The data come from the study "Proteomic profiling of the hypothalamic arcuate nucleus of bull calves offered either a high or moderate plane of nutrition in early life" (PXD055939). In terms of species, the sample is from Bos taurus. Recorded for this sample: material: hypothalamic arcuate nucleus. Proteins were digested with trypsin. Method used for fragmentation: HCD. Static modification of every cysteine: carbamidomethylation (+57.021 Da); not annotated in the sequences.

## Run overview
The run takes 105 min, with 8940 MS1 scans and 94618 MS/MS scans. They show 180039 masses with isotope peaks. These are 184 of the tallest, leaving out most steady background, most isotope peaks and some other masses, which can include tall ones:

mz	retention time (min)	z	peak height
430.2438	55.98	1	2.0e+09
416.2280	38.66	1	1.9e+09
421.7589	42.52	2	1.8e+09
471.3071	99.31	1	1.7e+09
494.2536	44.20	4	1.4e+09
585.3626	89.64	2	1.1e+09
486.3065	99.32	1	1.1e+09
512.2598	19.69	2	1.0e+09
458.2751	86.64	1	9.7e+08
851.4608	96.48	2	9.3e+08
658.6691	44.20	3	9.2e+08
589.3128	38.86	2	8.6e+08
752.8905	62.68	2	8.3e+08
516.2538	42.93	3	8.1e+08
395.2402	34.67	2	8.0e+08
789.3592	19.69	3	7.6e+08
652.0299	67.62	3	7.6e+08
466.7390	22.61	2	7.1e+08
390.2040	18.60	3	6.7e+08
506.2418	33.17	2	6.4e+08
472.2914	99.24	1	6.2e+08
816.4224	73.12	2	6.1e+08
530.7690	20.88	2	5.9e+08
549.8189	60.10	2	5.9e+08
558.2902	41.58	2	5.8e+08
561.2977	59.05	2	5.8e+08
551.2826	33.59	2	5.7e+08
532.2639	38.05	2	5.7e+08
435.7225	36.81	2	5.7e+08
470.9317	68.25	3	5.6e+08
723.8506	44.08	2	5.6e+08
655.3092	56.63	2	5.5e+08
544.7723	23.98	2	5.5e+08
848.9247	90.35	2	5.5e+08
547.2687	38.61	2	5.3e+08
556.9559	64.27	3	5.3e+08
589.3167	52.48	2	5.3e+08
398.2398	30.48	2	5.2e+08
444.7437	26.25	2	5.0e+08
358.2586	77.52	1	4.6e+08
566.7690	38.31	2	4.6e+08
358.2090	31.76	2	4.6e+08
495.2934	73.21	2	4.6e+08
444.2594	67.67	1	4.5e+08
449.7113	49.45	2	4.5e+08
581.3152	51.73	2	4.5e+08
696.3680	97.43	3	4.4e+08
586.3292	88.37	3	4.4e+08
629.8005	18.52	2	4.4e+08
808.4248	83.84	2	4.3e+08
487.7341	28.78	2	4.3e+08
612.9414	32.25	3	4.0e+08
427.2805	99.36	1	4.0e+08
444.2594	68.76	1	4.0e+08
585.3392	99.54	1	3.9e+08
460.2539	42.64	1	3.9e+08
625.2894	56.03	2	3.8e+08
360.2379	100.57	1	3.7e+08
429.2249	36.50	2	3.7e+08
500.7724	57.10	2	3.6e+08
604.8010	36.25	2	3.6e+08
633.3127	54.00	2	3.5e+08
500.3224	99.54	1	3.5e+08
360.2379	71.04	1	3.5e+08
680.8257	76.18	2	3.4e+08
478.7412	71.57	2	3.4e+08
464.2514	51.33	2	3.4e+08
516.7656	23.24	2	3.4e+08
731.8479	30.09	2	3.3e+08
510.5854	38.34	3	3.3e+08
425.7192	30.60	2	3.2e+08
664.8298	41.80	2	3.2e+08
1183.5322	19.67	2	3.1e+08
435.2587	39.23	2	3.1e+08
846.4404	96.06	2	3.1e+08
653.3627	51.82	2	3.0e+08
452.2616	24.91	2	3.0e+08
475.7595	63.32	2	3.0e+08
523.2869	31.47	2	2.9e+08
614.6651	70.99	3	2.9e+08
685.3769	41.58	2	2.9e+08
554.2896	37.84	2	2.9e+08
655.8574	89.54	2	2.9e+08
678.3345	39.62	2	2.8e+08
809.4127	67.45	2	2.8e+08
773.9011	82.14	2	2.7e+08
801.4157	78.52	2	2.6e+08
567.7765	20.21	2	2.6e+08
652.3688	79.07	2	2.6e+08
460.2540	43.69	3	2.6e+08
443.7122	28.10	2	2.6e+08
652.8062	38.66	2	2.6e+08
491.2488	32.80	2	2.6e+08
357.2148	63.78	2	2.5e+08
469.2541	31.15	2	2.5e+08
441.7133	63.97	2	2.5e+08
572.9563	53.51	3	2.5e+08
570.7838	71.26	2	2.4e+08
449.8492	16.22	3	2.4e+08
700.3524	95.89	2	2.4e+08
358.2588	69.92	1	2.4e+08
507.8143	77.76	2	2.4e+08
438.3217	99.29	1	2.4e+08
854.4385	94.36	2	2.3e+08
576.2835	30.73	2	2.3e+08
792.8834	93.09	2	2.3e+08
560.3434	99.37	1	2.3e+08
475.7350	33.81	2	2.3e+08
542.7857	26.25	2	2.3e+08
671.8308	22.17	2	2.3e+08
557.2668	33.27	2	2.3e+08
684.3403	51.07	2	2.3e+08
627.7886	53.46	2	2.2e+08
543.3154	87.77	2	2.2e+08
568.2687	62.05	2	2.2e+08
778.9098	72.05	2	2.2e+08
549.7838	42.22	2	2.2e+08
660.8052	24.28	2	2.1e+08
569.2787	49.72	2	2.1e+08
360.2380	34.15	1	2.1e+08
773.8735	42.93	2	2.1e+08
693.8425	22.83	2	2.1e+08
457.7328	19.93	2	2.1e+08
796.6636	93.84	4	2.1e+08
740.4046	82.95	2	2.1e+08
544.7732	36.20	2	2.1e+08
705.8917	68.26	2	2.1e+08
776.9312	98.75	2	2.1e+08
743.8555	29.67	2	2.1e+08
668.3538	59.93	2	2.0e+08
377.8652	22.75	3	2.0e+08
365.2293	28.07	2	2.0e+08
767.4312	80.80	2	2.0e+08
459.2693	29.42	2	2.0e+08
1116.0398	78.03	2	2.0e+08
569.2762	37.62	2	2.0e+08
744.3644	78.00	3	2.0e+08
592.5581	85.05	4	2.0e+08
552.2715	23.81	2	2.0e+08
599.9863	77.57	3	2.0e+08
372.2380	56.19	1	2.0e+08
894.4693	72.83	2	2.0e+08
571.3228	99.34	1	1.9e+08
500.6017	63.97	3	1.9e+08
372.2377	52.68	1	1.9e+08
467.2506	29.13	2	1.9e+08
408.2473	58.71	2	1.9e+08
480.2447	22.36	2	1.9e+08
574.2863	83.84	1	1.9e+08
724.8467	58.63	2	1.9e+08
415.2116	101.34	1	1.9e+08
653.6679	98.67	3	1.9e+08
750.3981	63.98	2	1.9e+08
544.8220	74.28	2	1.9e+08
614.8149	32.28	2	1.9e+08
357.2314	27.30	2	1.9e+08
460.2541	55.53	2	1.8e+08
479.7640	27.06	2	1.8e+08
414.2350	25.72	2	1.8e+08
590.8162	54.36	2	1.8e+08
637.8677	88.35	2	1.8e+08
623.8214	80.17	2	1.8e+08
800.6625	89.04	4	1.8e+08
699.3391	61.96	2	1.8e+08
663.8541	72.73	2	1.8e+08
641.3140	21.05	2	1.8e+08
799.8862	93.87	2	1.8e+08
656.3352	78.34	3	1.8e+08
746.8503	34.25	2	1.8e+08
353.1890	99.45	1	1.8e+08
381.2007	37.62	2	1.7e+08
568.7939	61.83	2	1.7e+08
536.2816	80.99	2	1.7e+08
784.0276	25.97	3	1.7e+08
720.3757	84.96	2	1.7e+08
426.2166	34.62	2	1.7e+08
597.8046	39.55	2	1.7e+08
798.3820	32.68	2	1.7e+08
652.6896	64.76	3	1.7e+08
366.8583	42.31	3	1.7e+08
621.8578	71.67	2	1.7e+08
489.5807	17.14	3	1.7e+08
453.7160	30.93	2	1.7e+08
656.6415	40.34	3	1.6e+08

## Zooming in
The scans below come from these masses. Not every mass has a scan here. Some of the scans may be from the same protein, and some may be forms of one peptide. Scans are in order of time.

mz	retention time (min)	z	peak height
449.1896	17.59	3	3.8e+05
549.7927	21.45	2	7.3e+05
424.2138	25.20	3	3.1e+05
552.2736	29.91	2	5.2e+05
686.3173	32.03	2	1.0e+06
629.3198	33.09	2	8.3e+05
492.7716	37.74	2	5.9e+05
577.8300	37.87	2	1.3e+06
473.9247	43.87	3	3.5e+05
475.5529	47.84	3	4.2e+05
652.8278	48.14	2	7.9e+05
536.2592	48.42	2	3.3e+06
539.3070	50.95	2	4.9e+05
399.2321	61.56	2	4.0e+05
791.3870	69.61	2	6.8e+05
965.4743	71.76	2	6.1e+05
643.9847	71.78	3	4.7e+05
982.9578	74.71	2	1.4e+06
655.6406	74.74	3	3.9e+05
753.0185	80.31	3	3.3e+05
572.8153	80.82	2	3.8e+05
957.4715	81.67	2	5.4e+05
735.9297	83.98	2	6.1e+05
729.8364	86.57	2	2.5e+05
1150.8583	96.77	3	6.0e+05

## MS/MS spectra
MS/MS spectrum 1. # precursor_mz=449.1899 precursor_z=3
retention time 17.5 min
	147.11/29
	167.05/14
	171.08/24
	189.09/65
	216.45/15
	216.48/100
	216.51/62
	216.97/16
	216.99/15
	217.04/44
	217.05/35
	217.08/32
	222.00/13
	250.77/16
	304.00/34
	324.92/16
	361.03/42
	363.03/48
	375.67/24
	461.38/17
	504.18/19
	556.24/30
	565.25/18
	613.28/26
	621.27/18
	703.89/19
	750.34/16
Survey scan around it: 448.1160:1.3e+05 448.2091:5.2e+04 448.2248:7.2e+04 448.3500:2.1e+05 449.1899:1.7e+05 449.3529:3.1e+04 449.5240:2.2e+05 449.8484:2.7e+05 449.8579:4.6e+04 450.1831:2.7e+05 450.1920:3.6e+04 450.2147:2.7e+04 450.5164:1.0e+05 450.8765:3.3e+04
Best candidate: SEESYHYSSEK (90%)
Fragment annotation: 147.11 [y(1)], 189.09 [a(2)], 375.67 [y(6)++], 556.24 [y(9)-H2O++], 565.25 [y(9)++], 613.28 [y(5)], 750.34 [y(6)]

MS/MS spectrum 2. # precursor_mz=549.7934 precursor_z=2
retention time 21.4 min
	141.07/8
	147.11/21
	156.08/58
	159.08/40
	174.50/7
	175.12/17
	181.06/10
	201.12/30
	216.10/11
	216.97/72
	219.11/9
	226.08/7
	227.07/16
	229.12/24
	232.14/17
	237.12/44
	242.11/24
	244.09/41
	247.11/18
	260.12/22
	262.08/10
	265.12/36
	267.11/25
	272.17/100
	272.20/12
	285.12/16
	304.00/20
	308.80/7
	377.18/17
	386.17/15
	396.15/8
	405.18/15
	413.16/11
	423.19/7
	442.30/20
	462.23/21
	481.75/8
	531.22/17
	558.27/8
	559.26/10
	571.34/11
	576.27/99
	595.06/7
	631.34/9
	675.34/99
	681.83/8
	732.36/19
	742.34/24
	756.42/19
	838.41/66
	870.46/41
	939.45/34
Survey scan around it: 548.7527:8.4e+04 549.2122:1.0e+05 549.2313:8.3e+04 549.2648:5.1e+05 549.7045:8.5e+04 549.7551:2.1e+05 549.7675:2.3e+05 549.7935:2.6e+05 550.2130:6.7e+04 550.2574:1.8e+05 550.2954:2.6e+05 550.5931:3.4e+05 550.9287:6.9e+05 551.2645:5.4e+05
Best candidate: VENGQEPVVK (90%)
Fragment annotation: 147.11 [y(1)], 201.12 [a(2)], 229.12 [b(2)], 442.30 [y(4)], 571.34 [y(5)], 756.42 [y(7)], 870.46 [y(8)]
Looks chimeric with: SATYVNTEGR/2 at m/z 549.26, with 159.08 [b(2)], 175.12 [y(1)], 232.14 [y(2)], 260.12 [b(3)], 462.23 [y(4)], 576.27 [y(5)], 675.34 [y(6)], 838.41 [y(7)], 939.45 [y(8)]

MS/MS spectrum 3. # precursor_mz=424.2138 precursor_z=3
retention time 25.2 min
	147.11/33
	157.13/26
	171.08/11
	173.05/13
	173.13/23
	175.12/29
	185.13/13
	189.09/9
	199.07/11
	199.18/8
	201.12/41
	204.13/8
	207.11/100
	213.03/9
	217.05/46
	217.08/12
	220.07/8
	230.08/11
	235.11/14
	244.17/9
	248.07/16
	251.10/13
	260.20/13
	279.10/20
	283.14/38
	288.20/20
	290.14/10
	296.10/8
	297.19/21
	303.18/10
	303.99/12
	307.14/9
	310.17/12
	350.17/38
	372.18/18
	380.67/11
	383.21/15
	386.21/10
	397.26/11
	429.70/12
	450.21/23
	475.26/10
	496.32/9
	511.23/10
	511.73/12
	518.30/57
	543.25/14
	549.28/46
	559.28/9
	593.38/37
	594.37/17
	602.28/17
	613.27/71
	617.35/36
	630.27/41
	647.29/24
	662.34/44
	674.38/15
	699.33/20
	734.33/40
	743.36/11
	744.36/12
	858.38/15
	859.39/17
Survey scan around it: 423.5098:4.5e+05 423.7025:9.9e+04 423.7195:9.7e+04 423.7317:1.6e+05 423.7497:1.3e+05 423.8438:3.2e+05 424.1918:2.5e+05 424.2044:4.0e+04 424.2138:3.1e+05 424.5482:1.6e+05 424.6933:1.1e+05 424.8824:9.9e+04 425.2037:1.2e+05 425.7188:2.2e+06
Best candidate: ESSGTSEPVHLK (90%)
Fragment annotation: 147.11 [y(1)], 189.09 [a(2)], 199.07 [b(2)-H2O], 217.08 [b(2)], 260.20 [y(2)], 297.19 [y(5)++], 397.26 [y(3)], 475.26 [y(9)-H2O++], 496.32 [y(4)], 593.38 [y(5)]

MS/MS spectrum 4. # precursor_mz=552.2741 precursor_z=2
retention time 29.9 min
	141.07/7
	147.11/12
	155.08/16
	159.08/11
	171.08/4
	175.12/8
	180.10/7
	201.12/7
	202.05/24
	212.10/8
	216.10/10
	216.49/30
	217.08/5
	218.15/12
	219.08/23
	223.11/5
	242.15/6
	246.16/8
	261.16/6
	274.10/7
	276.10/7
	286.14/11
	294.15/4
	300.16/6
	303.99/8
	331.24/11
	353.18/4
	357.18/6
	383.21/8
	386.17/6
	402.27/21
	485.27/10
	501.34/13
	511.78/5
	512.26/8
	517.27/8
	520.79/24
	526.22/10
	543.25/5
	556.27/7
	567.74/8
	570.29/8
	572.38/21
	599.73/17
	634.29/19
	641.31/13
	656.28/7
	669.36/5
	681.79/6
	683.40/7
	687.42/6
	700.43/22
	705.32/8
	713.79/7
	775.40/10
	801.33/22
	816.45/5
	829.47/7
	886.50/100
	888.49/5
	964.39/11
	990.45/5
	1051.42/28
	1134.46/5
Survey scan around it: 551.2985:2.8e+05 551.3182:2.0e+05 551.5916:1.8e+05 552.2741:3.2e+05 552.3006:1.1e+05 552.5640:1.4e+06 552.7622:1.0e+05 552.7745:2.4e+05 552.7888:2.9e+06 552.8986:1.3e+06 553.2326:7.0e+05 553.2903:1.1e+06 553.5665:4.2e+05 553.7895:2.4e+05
Best candidate: IGDLAPQDM[+15.9949]K (90%)
Fragment annotation: 147.11 [y(1)], 286.14 [b(3)], 294.15 [y(2)], 570.29 [y(5)-CH4SO], 634.29 [y(5)], 705.32 [y(6)], 990.45 [y(9)]
Looks chimeric with: ASADLM[+15.9949]SYCEEHAR/3 at m/z 552.56, with 159.08 [b(2)], 175.12 [y(1)], 246.16 [y(2)], 383.21 [y(3)], 801.33 [y(6)], 964.39 [y(7)], 1051.42 [y(8)]

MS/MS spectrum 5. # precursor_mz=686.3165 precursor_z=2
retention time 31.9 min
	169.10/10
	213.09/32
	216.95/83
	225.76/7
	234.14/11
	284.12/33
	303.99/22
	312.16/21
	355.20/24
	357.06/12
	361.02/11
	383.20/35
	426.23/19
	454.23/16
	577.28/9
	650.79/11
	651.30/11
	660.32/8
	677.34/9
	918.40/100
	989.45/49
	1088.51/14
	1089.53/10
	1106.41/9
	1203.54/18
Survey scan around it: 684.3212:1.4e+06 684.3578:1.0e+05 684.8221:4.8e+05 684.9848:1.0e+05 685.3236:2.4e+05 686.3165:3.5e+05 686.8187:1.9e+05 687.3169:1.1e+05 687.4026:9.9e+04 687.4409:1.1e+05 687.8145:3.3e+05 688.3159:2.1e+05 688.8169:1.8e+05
Best candidate: APDVAPEDVDESK (99%)
Fragment annotation: 169.10 [b(2)], 213.09 [int(PD)], 234.14 [y(2)], 284.12 [b(3)], 312.16 [int(PDV)], 355.20 [a(4)], 383.20 [b(4)], 426.23 [a(5)], 454.23 [b(5)], 577.28 [y(5)], 650.79 [y(12)++], 918.40 [y(8)], 989.45 [y(9)], 1088.51 [y(10)], 1203.54 [y(11)]

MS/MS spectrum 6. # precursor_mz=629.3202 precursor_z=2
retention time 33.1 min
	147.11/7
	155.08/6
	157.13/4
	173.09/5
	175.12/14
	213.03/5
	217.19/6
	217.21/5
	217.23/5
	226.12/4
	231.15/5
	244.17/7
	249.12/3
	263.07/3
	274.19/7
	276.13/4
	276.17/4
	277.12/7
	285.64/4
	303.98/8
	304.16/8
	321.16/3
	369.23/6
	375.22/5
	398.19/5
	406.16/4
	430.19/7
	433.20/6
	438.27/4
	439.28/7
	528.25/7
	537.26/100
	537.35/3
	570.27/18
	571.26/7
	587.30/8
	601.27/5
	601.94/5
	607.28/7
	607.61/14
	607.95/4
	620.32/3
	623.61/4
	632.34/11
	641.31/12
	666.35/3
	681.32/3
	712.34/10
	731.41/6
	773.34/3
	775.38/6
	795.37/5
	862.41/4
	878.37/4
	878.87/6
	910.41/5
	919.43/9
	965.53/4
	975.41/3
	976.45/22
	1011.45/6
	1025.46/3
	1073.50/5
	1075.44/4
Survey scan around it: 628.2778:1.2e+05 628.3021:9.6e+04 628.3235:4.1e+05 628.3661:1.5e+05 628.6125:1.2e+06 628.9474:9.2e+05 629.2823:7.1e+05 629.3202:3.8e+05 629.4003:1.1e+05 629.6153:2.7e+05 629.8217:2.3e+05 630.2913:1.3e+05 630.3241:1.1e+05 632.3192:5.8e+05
Best candidate: LAPGGSSTPDLDK (99%)
Fragment annotation: 147.11 [y(1)], 155.08 [int(PG)], 157.13 [a(2)], 375.22 [y(3)], 528.25 [y(11)-H2O++], 537.26 [y(11)++], 587.30 [y(5)], 620.32 [parent-H2O++], 775.38 [y(7)], 862.41 [y(8)], 919.43 [y(9)], 976.45 [y(10)], 1073.50 [y(11)]

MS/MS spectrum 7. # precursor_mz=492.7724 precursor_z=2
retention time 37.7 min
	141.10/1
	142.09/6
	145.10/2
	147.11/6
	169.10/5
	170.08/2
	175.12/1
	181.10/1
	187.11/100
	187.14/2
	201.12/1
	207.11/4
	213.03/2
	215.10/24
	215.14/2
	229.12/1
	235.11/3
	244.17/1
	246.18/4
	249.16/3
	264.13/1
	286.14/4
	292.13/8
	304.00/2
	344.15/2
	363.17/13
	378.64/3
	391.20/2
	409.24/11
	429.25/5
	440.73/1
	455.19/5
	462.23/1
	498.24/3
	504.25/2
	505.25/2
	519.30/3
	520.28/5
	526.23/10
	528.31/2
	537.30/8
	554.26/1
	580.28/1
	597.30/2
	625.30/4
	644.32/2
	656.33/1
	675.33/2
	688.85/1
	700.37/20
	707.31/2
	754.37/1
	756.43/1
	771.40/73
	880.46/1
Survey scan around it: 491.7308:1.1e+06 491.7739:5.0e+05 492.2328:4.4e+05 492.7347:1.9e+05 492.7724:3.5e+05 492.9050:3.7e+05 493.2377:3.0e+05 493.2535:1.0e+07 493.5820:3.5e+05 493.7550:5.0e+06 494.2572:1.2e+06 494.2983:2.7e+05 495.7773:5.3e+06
Best candidate: LDDIVPQGK (99%)
Fragment annotation: 147.11 [y(1)], 187.11 [y(2)-NH3], 201.12 [a(2)], 229.12 [b(2)], 344.15 [b(3)], 429.25 [y(4)], 528.31 [y(5)], 756.43 [y(7)]
Looks chimeric with: DVAYQYVK/2 at m/z 493.25, with 215.10 [b(2)], 246.18 [y(2)], 286.14 [b(3)], 409.24 [y(3)], 537.30 [y(4)], 700.37 [y(5)], 771.40 [y(6)]

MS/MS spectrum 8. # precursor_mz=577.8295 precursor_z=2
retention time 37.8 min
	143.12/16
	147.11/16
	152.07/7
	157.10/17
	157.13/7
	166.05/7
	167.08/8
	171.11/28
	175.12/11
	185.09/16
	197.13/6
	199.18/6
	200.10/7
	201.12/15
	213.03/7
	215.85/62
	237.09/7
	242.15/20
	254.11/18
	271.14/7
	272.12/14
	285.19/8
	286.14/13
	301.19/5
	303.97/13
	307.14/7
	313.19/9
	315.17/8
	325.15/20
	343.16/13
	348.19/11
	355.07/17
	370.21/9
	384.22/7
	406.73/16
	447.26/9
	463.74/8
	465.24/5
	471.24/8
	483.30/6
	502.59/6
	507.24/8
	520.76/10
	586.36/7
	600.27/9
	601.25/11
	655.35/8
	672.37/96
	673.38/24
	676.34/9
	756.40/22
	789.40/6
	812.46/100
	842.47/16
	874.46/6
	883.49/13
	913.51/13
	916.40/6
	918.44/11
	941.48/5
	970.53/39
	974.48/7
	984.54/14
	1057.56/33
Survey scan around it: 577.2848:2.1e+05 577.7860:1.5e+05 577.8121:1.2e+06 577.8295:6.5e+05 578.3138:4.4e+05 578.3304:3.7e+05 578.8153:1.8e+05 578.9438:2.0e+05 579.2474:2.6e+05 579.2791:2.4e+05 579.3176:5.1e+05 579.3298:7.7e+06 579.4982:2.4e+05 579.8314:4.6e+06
Best candidate: VAAAGIPQVNSK (99%)
Fragment annotation: 143.12 [a(2)], 147.11 [y(1)], 171.11 [b(2)], 200.10 [int(AAG)], 242.15 [b(3)], 271.14 [int(AAAG)], 285.19 [a(4)], 313.19 [b(4)], 348.19 [y(3)], 370.21 [b(5)], 384.22 [y(7)-H2O++], 447.26 [y(4)], 483.30 [b(6)], 655.35 [y(6)-NH3], 672.37 [y(6)], 842.47 [y(8)], 913.51 [y(9)], 984.54 [y(10)]

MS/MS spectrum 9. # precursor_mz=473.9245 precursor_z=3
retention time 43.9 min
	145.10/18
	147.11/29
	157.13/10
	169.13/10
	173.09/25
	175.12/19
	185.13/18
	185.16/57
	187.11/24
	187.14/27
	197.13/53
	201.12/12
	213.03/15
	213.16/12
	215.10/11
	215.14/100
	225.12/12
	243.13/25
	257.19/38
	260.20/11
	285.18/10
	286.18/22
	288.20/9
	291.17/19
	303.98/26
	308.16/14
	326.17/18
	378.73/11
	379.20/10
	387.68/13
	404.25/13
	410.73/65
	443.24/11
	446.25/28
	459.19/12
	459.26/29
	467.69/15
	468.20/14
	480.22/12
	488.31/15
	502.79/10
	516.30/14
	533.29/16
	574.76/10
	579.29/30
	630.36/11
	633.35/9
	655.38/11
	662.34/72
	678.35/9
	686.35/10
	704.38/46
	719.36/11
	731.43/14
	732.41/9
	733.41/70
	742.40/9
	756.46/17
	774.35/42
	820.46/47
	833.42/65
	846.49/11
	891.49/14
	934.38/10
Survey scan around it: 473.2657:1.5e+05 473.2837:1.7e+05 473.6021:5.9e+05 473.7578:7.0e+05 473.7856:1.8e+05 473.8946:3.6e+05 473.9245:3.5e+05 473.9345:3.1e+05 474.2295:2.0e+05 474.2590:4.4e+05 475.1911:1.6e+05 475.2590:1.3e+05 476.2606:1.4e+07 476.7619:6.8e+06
Best candidate: HNLDVVSPVPTNK (90%)
Fragment annotation: 147.11 [y(1)], 173.09 [y(3)-NH3++], 459.26 [y(4)], 480.22 [b(4)], 579.29 [b(5)], 655.38 [y(6)], 678.35 [b(6)], 742.40 [y(7)]

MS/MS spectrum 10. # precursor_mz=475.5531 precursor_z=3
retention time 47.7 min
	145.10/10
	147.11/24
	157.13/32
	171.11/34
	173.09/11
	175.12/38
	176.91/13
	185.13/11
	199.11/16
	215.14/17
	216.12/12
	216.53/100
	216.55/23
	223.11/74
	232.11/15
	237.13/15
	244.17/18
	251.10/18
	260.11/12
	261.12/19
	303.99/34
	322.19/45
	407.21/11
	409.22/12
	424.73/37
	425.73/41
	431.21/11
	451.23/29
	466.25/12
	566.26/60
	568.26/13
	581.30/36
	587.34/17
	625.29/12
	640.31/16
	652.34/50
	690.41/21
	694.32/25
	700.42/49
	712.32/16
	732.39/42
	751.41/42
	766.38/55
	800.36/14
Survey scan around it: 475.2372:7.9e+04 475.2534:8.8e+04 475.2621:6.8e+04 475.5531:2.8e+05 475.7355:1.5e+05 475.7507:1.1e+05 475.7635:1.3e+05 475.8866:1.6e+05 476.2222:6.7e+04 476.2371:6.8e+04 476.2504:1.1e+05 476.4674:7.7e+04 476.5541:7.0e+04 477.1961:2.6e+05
Best candidate: ATVHTDSFDEFR (99%)
Fragment annotation: 145.10 [a(2)], 173.09 [b(2)], 175.12 [y(1)], 244.17 [a(3)], 322.19 [y(2)], 409.22 [b(4)], 451.23 [y(3)], 566.26 [y(4)], 625.29 [b(6)], 694.32 [b(7)-H2O], 712.32 [b(7)], 800.36 [y(6)]

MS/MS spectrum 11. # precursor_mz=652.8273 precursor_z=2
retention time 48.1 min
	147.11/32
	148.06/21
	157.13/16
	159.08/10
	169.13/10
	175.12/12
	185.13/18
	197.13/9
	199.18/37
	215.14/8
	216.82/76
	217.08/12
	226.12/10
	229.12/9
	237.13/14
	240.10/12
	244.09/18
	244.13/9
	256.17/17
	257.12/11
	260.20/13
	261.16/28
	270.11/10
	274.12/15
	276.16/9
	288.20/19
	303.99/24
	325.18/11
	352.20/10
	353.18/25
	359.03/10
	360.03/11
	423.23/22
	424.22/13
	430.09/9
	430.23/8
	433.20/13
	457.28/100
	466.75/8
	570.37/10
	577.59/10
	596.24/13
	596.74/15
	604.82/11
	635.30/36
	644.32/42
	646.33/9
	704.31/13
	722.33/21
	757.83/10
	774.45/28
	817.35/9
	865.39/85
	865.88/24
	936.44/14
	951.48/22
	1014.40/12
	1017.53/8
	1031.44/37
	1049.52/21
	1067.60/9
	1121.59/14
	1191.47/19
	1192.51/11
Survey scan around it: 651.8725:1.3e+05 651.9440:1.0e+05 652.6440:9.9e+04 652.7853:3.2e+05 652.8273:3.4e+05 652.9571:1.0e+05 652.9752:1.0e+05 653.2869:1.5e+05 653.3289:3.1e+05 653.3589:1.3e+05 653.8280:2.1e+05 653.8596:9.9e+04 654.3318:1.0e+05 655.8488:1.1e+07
Best candidate: ASENEGFIPVNK (99%)
Fragment annotation: 147.11 [y(1)], 159.08 [b(2)], 244.13 [y(2)-NH3], 261.16 [y(2)], 270.11 [b(3)-H2O], 457.28 [y(4)], 570.37 [y(5)], 644.32 [parent-NH3++], 774.45 [y(7)], 1017.53 [y(9)]

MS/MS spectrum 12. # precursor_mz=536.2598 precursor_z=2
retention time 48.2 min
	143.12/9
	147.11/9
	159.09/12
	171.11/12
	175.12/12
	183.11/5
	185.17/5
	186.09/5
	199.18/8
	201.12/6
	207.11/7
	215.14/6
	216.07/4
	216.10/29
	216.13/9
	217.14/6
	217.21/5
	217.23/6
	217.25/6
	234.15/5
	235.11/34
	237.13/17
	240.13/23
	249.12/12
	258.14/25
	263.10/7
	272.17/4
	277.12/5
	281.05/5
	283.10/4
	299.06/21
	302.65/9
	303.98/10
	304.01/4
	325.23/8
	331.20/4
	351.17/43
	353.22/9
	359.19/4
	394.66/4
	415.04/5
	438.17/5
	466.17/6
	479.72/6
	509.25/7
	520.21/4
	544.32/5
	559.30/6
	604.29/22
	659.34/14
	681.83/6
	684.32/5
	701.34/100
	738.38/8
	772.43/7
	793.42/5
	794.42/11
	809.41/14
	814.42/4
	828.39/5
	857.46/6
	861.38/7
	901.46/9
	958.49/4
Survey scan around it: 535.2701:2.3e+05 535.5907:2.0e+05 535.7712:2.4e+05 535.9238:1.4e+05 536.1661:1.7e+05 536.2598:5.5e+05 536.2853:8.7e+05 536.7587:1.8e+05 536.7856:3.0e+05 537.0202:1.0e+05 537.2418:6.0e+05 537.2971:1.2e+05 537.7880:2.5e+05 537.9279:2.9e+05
Best candidate: DFANNYLSK (90%)
Fragment annotation: 147.11 [y(1)], 234.15 [y(2)], 235.11 [a(2)], 263.10 [b(2)], 738.38 [y(6)], 809.41 [y(7)]
Looks chimeric with: GLSLPPACTR/2 at m/z 536.28, with 171.11 [b(2)], 175.12 [y(1)], 258.14 [b(3)], 604.29 [y(5)], 701.34 [y(6)], 901.46 [y(8)]

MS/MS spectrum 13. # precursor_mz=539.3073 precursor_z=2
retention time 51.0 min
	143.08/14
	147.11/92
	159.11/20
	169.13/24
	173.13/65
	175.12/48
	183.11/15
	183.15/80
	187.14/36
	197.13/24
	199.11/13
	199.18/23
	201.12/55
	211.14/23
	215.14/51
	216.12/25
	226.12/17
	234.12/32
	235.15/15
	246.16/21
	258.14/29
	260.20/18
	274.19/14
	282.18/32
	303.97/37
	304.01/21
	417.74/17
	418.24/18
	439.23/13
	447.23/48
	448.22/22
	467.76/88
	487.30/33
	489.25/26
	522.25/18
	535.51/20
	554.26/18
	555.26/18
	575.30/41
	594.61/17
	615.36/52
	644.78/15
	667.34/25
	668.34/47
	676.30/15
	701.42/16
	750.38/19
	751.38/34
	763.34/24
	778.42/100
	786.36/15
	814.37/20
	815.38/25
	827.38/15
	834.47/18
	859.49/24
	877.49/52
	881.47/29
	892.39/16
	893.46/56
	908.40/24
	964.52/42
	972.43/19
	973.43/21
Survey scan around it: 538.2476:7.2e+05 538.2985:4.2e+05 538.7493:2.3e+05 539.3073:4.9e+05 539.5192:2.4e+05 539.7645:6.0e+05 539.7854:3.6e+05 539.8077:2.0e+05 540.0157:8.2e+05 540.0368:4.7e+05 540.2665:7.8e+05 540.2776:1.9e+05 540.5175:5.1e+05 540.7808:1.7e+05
Best candidate: LSVYQQIAR (99%)
Fragment annotation: 173.13 [a(2)], 175.12 [y(1)], 183.11 [b(2)-H2O], 201.12 [b(2)], 246.16 [y(2)], 282.18 [b(3)-H2O], 487.30 [y(4)], 615.36 [y(5)], 778.42 [y(6)], 877.49 [y(7)], 964.52 [y(8)]

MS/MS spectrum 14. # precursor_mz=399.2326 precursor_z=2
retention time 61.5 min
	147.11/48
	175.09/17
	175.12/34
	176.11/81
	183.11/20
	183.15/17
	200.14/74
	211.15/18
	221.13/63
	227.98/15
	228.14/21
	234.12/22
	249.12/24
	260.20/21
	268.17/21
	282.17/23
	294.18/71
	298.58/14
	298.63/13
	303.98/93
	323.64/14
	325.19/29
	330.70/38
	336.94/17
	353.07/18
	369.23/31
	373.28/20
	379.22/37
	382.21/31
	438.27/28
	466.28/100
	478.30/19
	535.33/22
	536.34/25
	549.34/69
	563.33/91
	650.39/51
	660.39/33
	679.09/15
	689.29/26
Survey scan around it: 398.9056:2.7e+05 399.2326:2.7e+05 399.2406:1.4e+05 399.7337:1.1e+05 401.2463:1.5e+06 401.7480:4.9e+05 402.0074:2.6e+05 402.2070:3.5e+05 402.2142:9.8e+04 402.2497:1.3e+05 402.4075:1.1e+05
Best candidate: FTAAIFK (99%)
Fragment annotation: 147.11 [y(1)], 221.13 [a(2)], 249.12 [b(2)], 294.18 [y(2)], 478.30 [y(4)], 549.34 [y(5)], 650.39 [y(6)]

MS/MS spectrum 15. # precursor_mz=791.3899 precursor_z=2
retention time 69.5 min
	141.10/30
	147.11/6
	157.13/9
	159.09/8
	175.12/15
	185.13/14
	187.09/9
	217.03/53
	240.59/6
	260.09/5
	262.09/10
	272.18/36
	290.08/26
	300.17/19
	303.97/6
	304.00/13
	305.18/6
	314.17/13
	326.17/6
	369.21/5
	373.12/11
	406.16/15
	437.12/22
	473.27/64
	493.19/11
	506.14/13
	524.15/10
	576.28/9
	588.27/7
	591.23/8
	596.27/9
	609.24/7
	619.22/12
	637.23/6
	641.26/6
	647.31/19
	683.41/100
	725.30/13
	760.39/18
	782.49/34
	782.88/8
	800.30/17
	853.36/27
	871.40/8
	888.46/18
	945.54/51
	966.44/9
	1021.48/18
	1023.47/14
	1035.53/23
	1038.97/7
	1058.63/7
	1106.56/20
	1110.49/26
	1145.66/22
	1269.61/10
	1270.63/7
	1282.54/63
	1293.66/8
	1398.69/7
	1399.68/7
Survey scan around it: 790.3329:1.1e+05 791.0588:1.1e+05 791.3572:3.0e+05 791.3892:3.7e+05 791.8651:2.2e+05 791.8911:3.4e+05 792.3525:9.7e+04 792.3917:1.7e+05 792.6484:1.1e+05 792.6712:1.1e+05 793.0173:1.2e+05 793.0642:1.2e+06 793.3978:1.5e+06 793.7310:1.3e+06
Best candidate: CEM[+15.9949]SLYVPLPASAK (99%)
Fragment annotation: 147.11 [y(1)], 262.09 [a(2)], 290.08 [b(2)], 305.18 [y(3)], 369.21 [int(LPAS)], 373.12 [b(3)-CH4SO], 437.12 [b(3)], 473.27 [y(5)], 506.14 [b(4)-H2O], 524.15 [b(4)], 619.22 [b(5)-H2O], 683.41 [y(7)], 800.30 [b(6)], 945.54 [y(9)], 1058.63 [y(10)], 1145.66 [y(11)]
Looks chimeric with: IAEYAFQLAQESGR/2 at m/z 791.90, with 175.12 [y(1)], 185.13 [b(2)], 314.17 [b(3)], 576.28 [y(5)], 647.31 [y(6)], 760.39 [y(7)], 888.46 [y(8)], 1035.53 [y(9)], 1106.56 [y(10)]

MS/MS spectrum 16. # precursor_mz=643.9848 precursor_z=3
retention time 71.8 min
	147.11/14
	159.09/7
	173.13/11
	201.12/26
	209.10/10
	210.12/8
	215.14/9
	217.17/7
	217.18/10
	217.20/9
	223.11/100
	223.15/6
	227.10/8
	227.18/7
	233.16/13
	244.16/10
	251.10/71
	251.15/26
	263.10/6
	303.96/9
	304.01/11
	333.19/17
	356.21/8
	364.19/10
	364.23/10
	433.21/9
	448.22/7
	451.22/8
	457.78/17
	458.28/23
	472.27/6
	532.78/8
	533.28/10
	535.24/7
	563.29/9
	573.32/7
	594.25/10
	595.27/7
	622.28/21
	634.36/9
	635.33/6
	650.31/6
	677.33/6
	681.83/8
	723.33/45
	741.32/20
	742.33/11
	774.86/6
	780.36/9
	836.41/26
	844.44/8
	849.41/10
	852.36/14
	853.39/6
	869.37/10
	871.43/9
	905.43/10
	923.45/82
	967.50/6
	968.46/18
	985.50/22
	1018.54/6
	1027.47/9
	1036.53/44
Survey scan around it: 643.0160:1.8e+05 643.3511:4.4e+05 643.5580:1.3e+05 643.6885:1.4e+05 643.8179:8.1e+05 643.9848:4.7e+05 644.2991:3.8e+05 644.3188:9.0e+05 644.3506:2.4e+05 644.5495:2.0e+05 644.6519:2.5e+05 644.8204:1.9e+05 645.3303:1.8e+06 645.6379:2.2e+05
Best candidate: VTQSAYAQIVQFGM[+15.9949]NEK (90%)
Fragment annotation: 147.11 [y(1)], 173.13 [a(2)], 201.12 [b(2)], 594.25 [y(5)], 650.31 [b(6)], 677.33 [y(6)-CH4SO], 741.32 [y(6)], 849.41 [b(8)], 852.36 [y(7)-NH3], 869.37 [y(7)], 968.46 [y(8)]

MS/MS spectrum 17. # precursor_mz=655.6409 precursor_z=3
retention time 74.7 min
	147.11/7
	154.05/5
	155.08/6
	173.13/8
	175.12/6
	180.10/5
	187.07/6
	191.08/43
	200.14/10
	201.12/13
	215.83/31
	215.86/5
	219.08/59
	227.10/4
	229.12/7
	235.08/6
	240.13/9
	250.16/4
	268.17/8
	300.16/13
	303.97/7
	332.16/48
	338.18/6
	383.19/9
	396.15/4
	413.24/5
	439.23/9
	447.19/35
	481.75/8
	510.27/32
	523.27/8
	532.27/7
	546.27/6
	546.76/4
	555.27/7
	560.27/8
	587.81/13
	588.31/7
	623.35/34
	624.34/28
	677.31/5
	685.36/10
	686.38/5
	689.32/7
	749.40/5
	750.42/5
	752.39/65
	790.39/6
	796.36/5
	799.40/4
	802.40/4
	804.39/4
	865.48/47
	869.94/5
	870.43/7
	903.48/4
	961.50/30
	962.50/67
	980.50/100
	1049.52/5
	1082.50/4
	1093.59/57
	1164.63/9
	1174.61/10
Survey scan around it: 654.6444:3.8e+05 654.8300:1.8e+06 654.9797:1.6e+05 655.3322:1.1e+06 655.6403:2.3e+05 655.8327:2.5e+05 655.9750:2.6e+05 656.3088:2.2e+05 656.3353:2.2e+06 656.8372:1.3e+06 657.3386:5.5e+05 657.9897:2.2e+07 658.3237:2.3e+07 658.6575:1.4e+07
Best candidate: M[+15.9949]ASSIFGTPEENPPSWAK (90%)
Fragment annotation: 147.11 [y(1)], 155.08 [b(2)-CH4SO], 191.08 [a(2)], 200.14 [y(2)-H2O], 201.12 [y(2)-NH3], 219.08 [b(2)], 588.31 [y(5)], 685.36 [y(6)], 799.40 [y(7)]
Looks chimeric with: M[+15.9949]ALDIEIATYR/2 at m/z 656.33, with 175.12 [y(1)], 332.16 [b(3)], 338.18 [y(2)], 439.23 [y(3)], 447.19 [b(4)], 510.27 [y(4)], 560.27 [b(5)], 623.35 [y(5)], 752.39 [y(6)], 802.40 [b(7)], 865.48 [y(7)], 980.50 [y(8)], 1093.59 [y(9)], 1164.63 [y(10)]

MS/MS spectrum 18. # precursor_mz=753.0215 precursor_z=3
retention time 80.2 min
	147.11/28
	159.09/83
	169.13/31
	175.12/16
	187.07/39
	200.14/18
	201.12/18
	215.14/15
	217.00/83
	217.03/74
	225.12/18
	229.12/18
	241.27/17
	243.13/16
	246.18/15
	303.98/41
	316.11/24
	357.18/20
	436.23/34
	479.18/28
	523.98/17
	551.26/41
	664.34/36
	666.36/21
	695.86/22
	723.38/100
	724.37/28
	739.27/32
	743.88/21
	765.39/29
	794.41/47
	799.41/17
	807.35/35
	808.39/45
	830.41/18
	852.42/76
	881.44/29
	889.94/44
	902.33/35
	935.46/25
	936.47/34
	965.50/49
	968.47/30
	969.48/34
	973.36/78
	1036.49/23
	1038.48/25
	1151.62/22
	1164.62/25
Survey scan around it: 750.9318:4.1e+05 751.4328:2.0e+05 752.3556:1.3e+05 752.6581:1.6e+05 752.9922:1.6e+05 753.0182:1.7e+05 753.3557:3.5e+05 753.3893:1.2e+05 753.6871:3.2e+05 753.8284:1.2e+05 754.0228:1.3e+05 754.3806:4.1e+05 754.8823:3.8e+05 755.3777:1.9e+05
Best candidate: ADEYYPEHTSVLSTIDFGGR (99%)
Fragment annotation: 175.12 [y(1)], 187.07 [b(2)], 316.11 [b(3)], 436.23 [y(4)], 479.18 [b(4)], 551.26 [y(5)], 664.34 [y(6)], 765.39 [y(7)], 799.41 [y(15)-H2O++], 852.42 [y(8)], 889.94 [y(16)++], 965.50 [y(9)]

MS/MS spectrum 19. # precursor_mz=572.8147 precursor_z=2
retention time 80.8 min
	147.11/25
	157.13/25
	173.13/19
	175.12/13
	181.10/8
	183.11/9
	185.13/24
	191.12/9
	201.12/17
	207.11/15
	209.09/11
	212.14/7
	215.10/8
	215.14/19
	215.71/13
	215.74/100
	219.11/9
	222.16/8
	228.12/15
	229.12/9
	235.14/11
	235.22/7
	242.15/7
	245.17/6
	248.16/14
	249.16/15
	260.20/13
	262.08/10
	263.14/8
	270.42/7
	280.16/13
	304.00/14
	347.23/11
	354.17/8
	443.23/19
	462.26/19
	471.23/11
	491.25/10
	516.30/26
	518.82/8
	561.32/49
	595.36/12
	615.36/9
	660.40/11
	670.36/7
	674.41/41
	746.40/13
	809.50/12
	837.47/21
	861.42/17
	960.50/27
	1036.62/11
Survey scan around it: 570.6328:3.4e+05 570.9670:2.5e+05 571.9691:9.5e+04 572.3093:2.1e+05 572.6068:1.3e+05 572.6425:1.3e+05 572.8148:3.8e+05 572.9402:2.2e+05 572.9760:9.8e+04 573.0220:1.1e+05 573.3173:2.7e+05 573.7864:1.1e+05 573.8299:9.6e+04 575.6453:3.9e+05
Best candidate: [-17.0265]-QPVYIVDVTK (99%)
Fragment annotation: 147.11 [y(1)], 181.10 [a(2)], 209.09 [b(2)], 248.16 [y(2)], 280.16 [a(3)], 347.23 [y(3)], 443.23 [a(4)], 462.26 [y(4)], 471.23 [b(4)], 491.25 [int(YIVD)], 561.32 [y(5)], 674.41 [y(6)], 837.47 [y(7)]

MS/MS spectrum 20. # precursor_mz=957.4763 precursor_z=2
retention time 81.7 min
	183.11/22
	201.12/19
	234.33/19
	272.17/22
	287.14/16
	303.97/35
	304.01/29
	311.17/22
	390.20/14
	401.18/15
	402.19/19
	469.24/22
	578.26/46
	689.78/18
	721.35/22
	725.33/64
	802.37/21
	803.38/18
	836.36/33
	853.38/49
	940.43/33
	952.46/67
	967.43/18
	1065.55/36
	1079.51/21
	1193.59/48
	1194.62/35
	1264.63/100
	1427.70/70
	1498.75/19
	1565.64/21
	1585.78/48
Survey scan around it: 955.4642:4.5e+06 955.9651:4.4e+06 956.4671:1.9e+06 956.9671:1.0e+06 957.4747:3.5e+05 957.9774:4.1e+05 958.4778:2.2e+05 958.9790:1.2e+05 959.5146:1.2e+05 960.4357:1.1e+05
Against scan 16, the neutral mass is about 15.99 Da lighter. The peaks in common include scan 16's b(2). Shifted by that mass: that scan's y(5) to 578.26, y(6) to 725.33, y(7) to 853.38, y(8) to 952.46.
Best candidate: VTQSAYAQIVQFGMNEK (99%)
Fragment annotation: 183.11 [b(2)-H2O], 201.12 [b(2)], 287.14 [int(QSA)], 311.17 [b(3)-H2O], 390.20 [y(3)], 469.24 [b(5)-H2O], 578.26 [y(5)], 721.35 [b(7)], 725.33 [y(6)], 836.36 [y(7)-NH3], 853.38 [y(7)], 952.46 [y(8)], 1065.55 [y(9)], 1193.59 [y(10)], 1264.63 [y(11)], 1427.70 [y(12)], 1498.75 [y(13)], 1585.78 [y(14)]

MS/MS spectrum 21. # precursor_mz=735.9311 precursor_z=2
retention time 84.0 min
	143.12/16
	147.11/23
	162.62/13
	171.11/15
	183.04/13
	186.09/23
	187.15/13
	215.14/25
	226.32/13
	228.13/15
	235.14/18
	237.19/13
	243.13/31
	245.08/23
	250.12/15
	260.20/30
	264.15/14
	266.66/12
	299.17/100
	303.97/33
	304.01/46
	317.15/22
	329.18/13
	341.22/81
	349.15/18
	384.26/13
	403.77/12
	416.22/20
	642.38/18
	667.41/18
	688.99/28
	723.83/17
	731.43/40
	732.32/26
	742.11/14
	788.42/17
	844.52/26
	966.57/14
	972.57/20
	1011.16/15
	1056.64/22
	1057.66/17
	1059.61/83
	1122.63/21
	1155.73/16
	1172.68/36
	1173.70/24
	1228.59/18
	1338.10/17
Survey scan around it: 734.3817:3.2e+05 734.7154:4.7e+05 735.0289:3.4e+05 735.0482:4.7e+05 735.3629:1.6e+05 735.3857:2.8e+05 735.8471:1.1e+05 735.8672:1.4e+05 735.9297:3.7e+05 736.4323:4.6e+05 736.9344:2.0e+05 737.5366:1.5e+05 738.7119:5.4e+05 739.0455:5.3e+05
Best candidate: IGQLSQLTQLELK (99%)
Fragment annotation: 143.12 [a(2)], 147.11 [y(1)], 171.11 [b(2)], 260.20 [y(2)], 299.17 [b(3)], 329.18 [int(QLS)], 731.43 [y(6)], 844.52 [y(7)], 972.57 [y(8)], 1059.61 [y(9)], 1172.68 [y(10)]

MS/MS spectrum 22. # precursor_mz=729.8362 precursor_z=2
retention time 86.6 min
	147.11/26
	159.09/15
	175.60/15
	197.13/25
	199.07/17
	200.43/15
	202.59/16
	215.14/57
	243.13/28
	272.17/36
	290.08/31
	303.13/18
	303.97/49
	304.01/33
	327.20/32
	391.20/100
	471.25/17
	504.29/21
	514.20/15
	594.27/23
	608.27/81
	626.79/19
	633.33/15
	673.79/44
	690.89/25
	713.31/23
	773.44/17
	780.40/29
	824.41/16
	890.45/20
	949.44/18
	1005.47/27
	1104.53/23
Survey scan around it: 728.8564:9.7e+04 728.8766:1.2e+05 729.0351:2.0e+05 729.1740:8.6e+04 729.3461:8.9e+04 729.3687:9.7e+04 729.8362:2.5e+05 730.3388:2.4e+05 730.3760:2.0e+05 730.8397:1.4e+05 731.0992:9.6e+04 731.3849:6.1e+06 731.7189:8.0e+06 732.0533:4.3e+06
Best candidate: ELCEFFEIPM[+15.9949]K (99%)
Fragment annotation: 147.11 [y(1)], 215.14 [a(2)], 243.13 [b(2)], 327.20 [y(3)-CH4SO], 391.20 [y(3)], 504.29 [y(4)], 514.20 [b(4)-H2O], 633.33 [y(5)], 780.40 [y(6)]

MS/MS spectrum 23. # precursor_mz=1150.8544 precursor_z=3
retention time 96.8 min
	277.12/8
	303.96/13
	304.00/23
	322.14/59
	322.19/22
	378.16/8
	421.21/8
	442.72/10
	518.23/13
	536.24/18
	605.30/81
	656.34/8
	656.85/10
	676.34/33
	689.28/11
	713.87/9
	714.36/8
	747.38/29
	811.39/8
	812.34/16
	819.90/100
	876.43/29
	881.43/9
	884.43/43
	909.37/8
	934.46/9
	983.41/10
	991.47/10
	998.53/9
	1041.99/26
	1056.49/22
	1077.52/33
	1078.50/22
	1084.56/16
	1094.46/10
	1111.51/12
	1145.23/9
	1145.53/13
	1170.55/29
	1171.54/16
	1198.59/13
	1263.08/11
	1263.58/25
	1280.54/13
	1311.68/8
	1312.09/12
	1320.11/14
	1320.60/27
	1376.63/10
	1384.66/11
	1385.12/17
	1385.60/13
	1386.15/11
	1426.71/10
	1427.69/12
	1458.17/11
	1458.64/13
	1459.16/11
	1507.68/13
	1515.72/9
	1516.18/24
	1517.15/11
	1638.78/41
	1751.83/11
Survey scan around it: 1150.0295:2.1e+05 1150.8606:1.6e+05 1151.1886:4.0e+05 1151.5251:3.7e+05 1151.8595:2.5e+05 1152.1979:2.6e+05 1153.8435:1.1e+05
Best candidate: TGYVDFENGQWATDDIPDDLNSIHAAPGEFR (99%)
Fragment annotation: 277.12 [int(FE)], 322.14 [b(3)], 322.19 [y(2)], 378.16 [int(YVD)], 421.21 [b(4)], 442.72 [y(8)++], 518.23 [b(5)-H2O], 536.24 [b(5)], 605.30 [y(5)], 656.34 [y(12)++], 656.85 [y(12)++ 13C], 676.34 [y(6)], 713.87 [y(13)++], 747.38 [y(7)], 811.39 [y(15)-NH3++], 812.34 [b(7)], 819.90 [y(15)++], 876.43 [y(16)++], 884.43 [y(8)], 909.37 [b(8)-NH3], 983.41 [b(9)], 991.47 [y(18)++], 1041.99 [y(19)++], 1077.52 [y(20)++], 1084.56 [y(10)], 1094.46 [b(10)-NH3], 1170.55 [y(21)++], 1198.59 [y(11)], 1263.08 [y(23)++], 1263.58 [y(23)++ 13C], 1280.54 [b(11)-NH3], 1311.68 [y(12)], 1320.11 [y(24)++], 1320.60 [y(24)++ 13C], 1426.71 [y(13)], 1458.17 [y(26)++], 1638.78 [y(15)]

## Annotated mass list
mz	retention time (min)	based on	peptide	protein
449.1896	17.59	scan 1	SEESYHYSSEK	ADAR
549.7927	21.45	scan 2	VENGQEPVVK	ADAR
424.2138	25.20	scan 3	ESSGTSEPVHLK	RASA2
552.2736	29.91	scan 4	IGDLAPQDM[+15.9949]K	ARHGAP18
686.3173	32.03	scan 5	APDVAPEDVDESK	PPP1R9B
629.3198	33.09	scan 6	LAPGGSSTPDLDK	HGSNAT
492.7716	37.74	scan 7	LDDIVPQGK	ALG2
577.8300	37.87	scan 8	VAAAGIPQVNSK	PPP1R9B
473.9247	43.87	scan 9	HNLDVVSPVPTNK	ARHGAP5
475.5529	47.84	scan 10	ATVHTDSFDEFR	PML
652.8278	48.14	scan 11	ASENEGFIPVNK	HGSNAT
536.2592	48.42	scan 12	DFANNYLSK	AFG3L2
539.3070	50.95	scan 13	LSVYQQIAR	PML
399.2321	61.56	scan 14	FTAAIFK	ALG2
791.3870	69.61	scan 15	CEM[+15.9949]SLYVPLPASAK	TAPBP
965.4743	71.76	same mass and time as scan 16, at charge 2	VTQSAYAQIVQFGM[+15.9949]NEK	AFG3L2
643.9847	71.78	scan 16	VTQSAYAQIVQFGM[+15.9949]NEK	AFG3L2
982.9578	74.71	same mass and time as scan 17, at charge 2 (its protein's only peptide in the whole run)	M[+15.9949]ASSIFGTPEENPPSWAK	JPT1 (rests on one peptide)
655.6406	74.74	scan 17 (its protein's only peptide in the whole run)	M[+15.9949]ASSIFGTPEENPPSWAK	JPT1 (rests on one peptide)
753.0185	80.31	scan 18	ADEYYPEHTSVLSTIDFGGR	ARHGAP5
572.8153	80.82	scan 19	[-17.0265]-QPVYIVDVTK	NDUFA9
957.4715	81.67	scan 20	VTQSAYAQIVQFGMNEK	AFG3L2
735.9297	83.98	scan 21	IGQLSQLTQLELK	LRRC8D
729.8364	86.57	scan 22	ELCEFFEIPM[+15.9949]K	GK
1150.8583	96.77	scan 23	TGYVDFENGQWATDDIPDDLNSIHAAPGEFR	ADAR

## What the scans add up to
- Scans 1, 2 and 23: 3 peptides of Double-stranded RNA-specific adenosine deaminase (ADAR, A0AAA9S255). These scans cover residues 434-443, 469-499 and 606-616 of its 1251 residues.
- Scans 5 and 8: 2 peptides of Protein phosphatase 1 regulatory subunit 9B (PPP1R9B, A0A3Q1M3I7). These scans cover residues 233-244 and 372-384 of its 817 residues.
- Scans 6 and 11: 2 peptides of Heparan-alpha-glucosaminide N-acetyltransferase (HGSNAT, A0A3Q1MIE9). These scans cover residues 57-69 and 546-557 of its 690 residues.
- Scans 7 and 14: 2 peptides of Alpha-1,3/1,6-mannosyltransferase ALG2 (ALG2, A0AAA9T9B7). These scans cover residues 179-185 and 216-224 of its 434 residues.
- Scans 9 and 18: 2 peptides of Rho GTPase-activating protein 5 (ARHGAP5, E1BM23). These scans cover residues 46-65 and 759-771 of its 1503 residues.
- Scans 10 and 13: 2 peptides of Protein PML (PML, A0A3Q1M8R6). These scans cover residues 116-124 and 369-380 of its 871 residues.
- Scans 12, 16 and 20: 2 peptides of Mitochondrial inner membrane m-AAA protease component AFG3L2 (AFG3L2, Q2KJI7). These scans cover residues 175-183 and 654-670 of its 805 residues.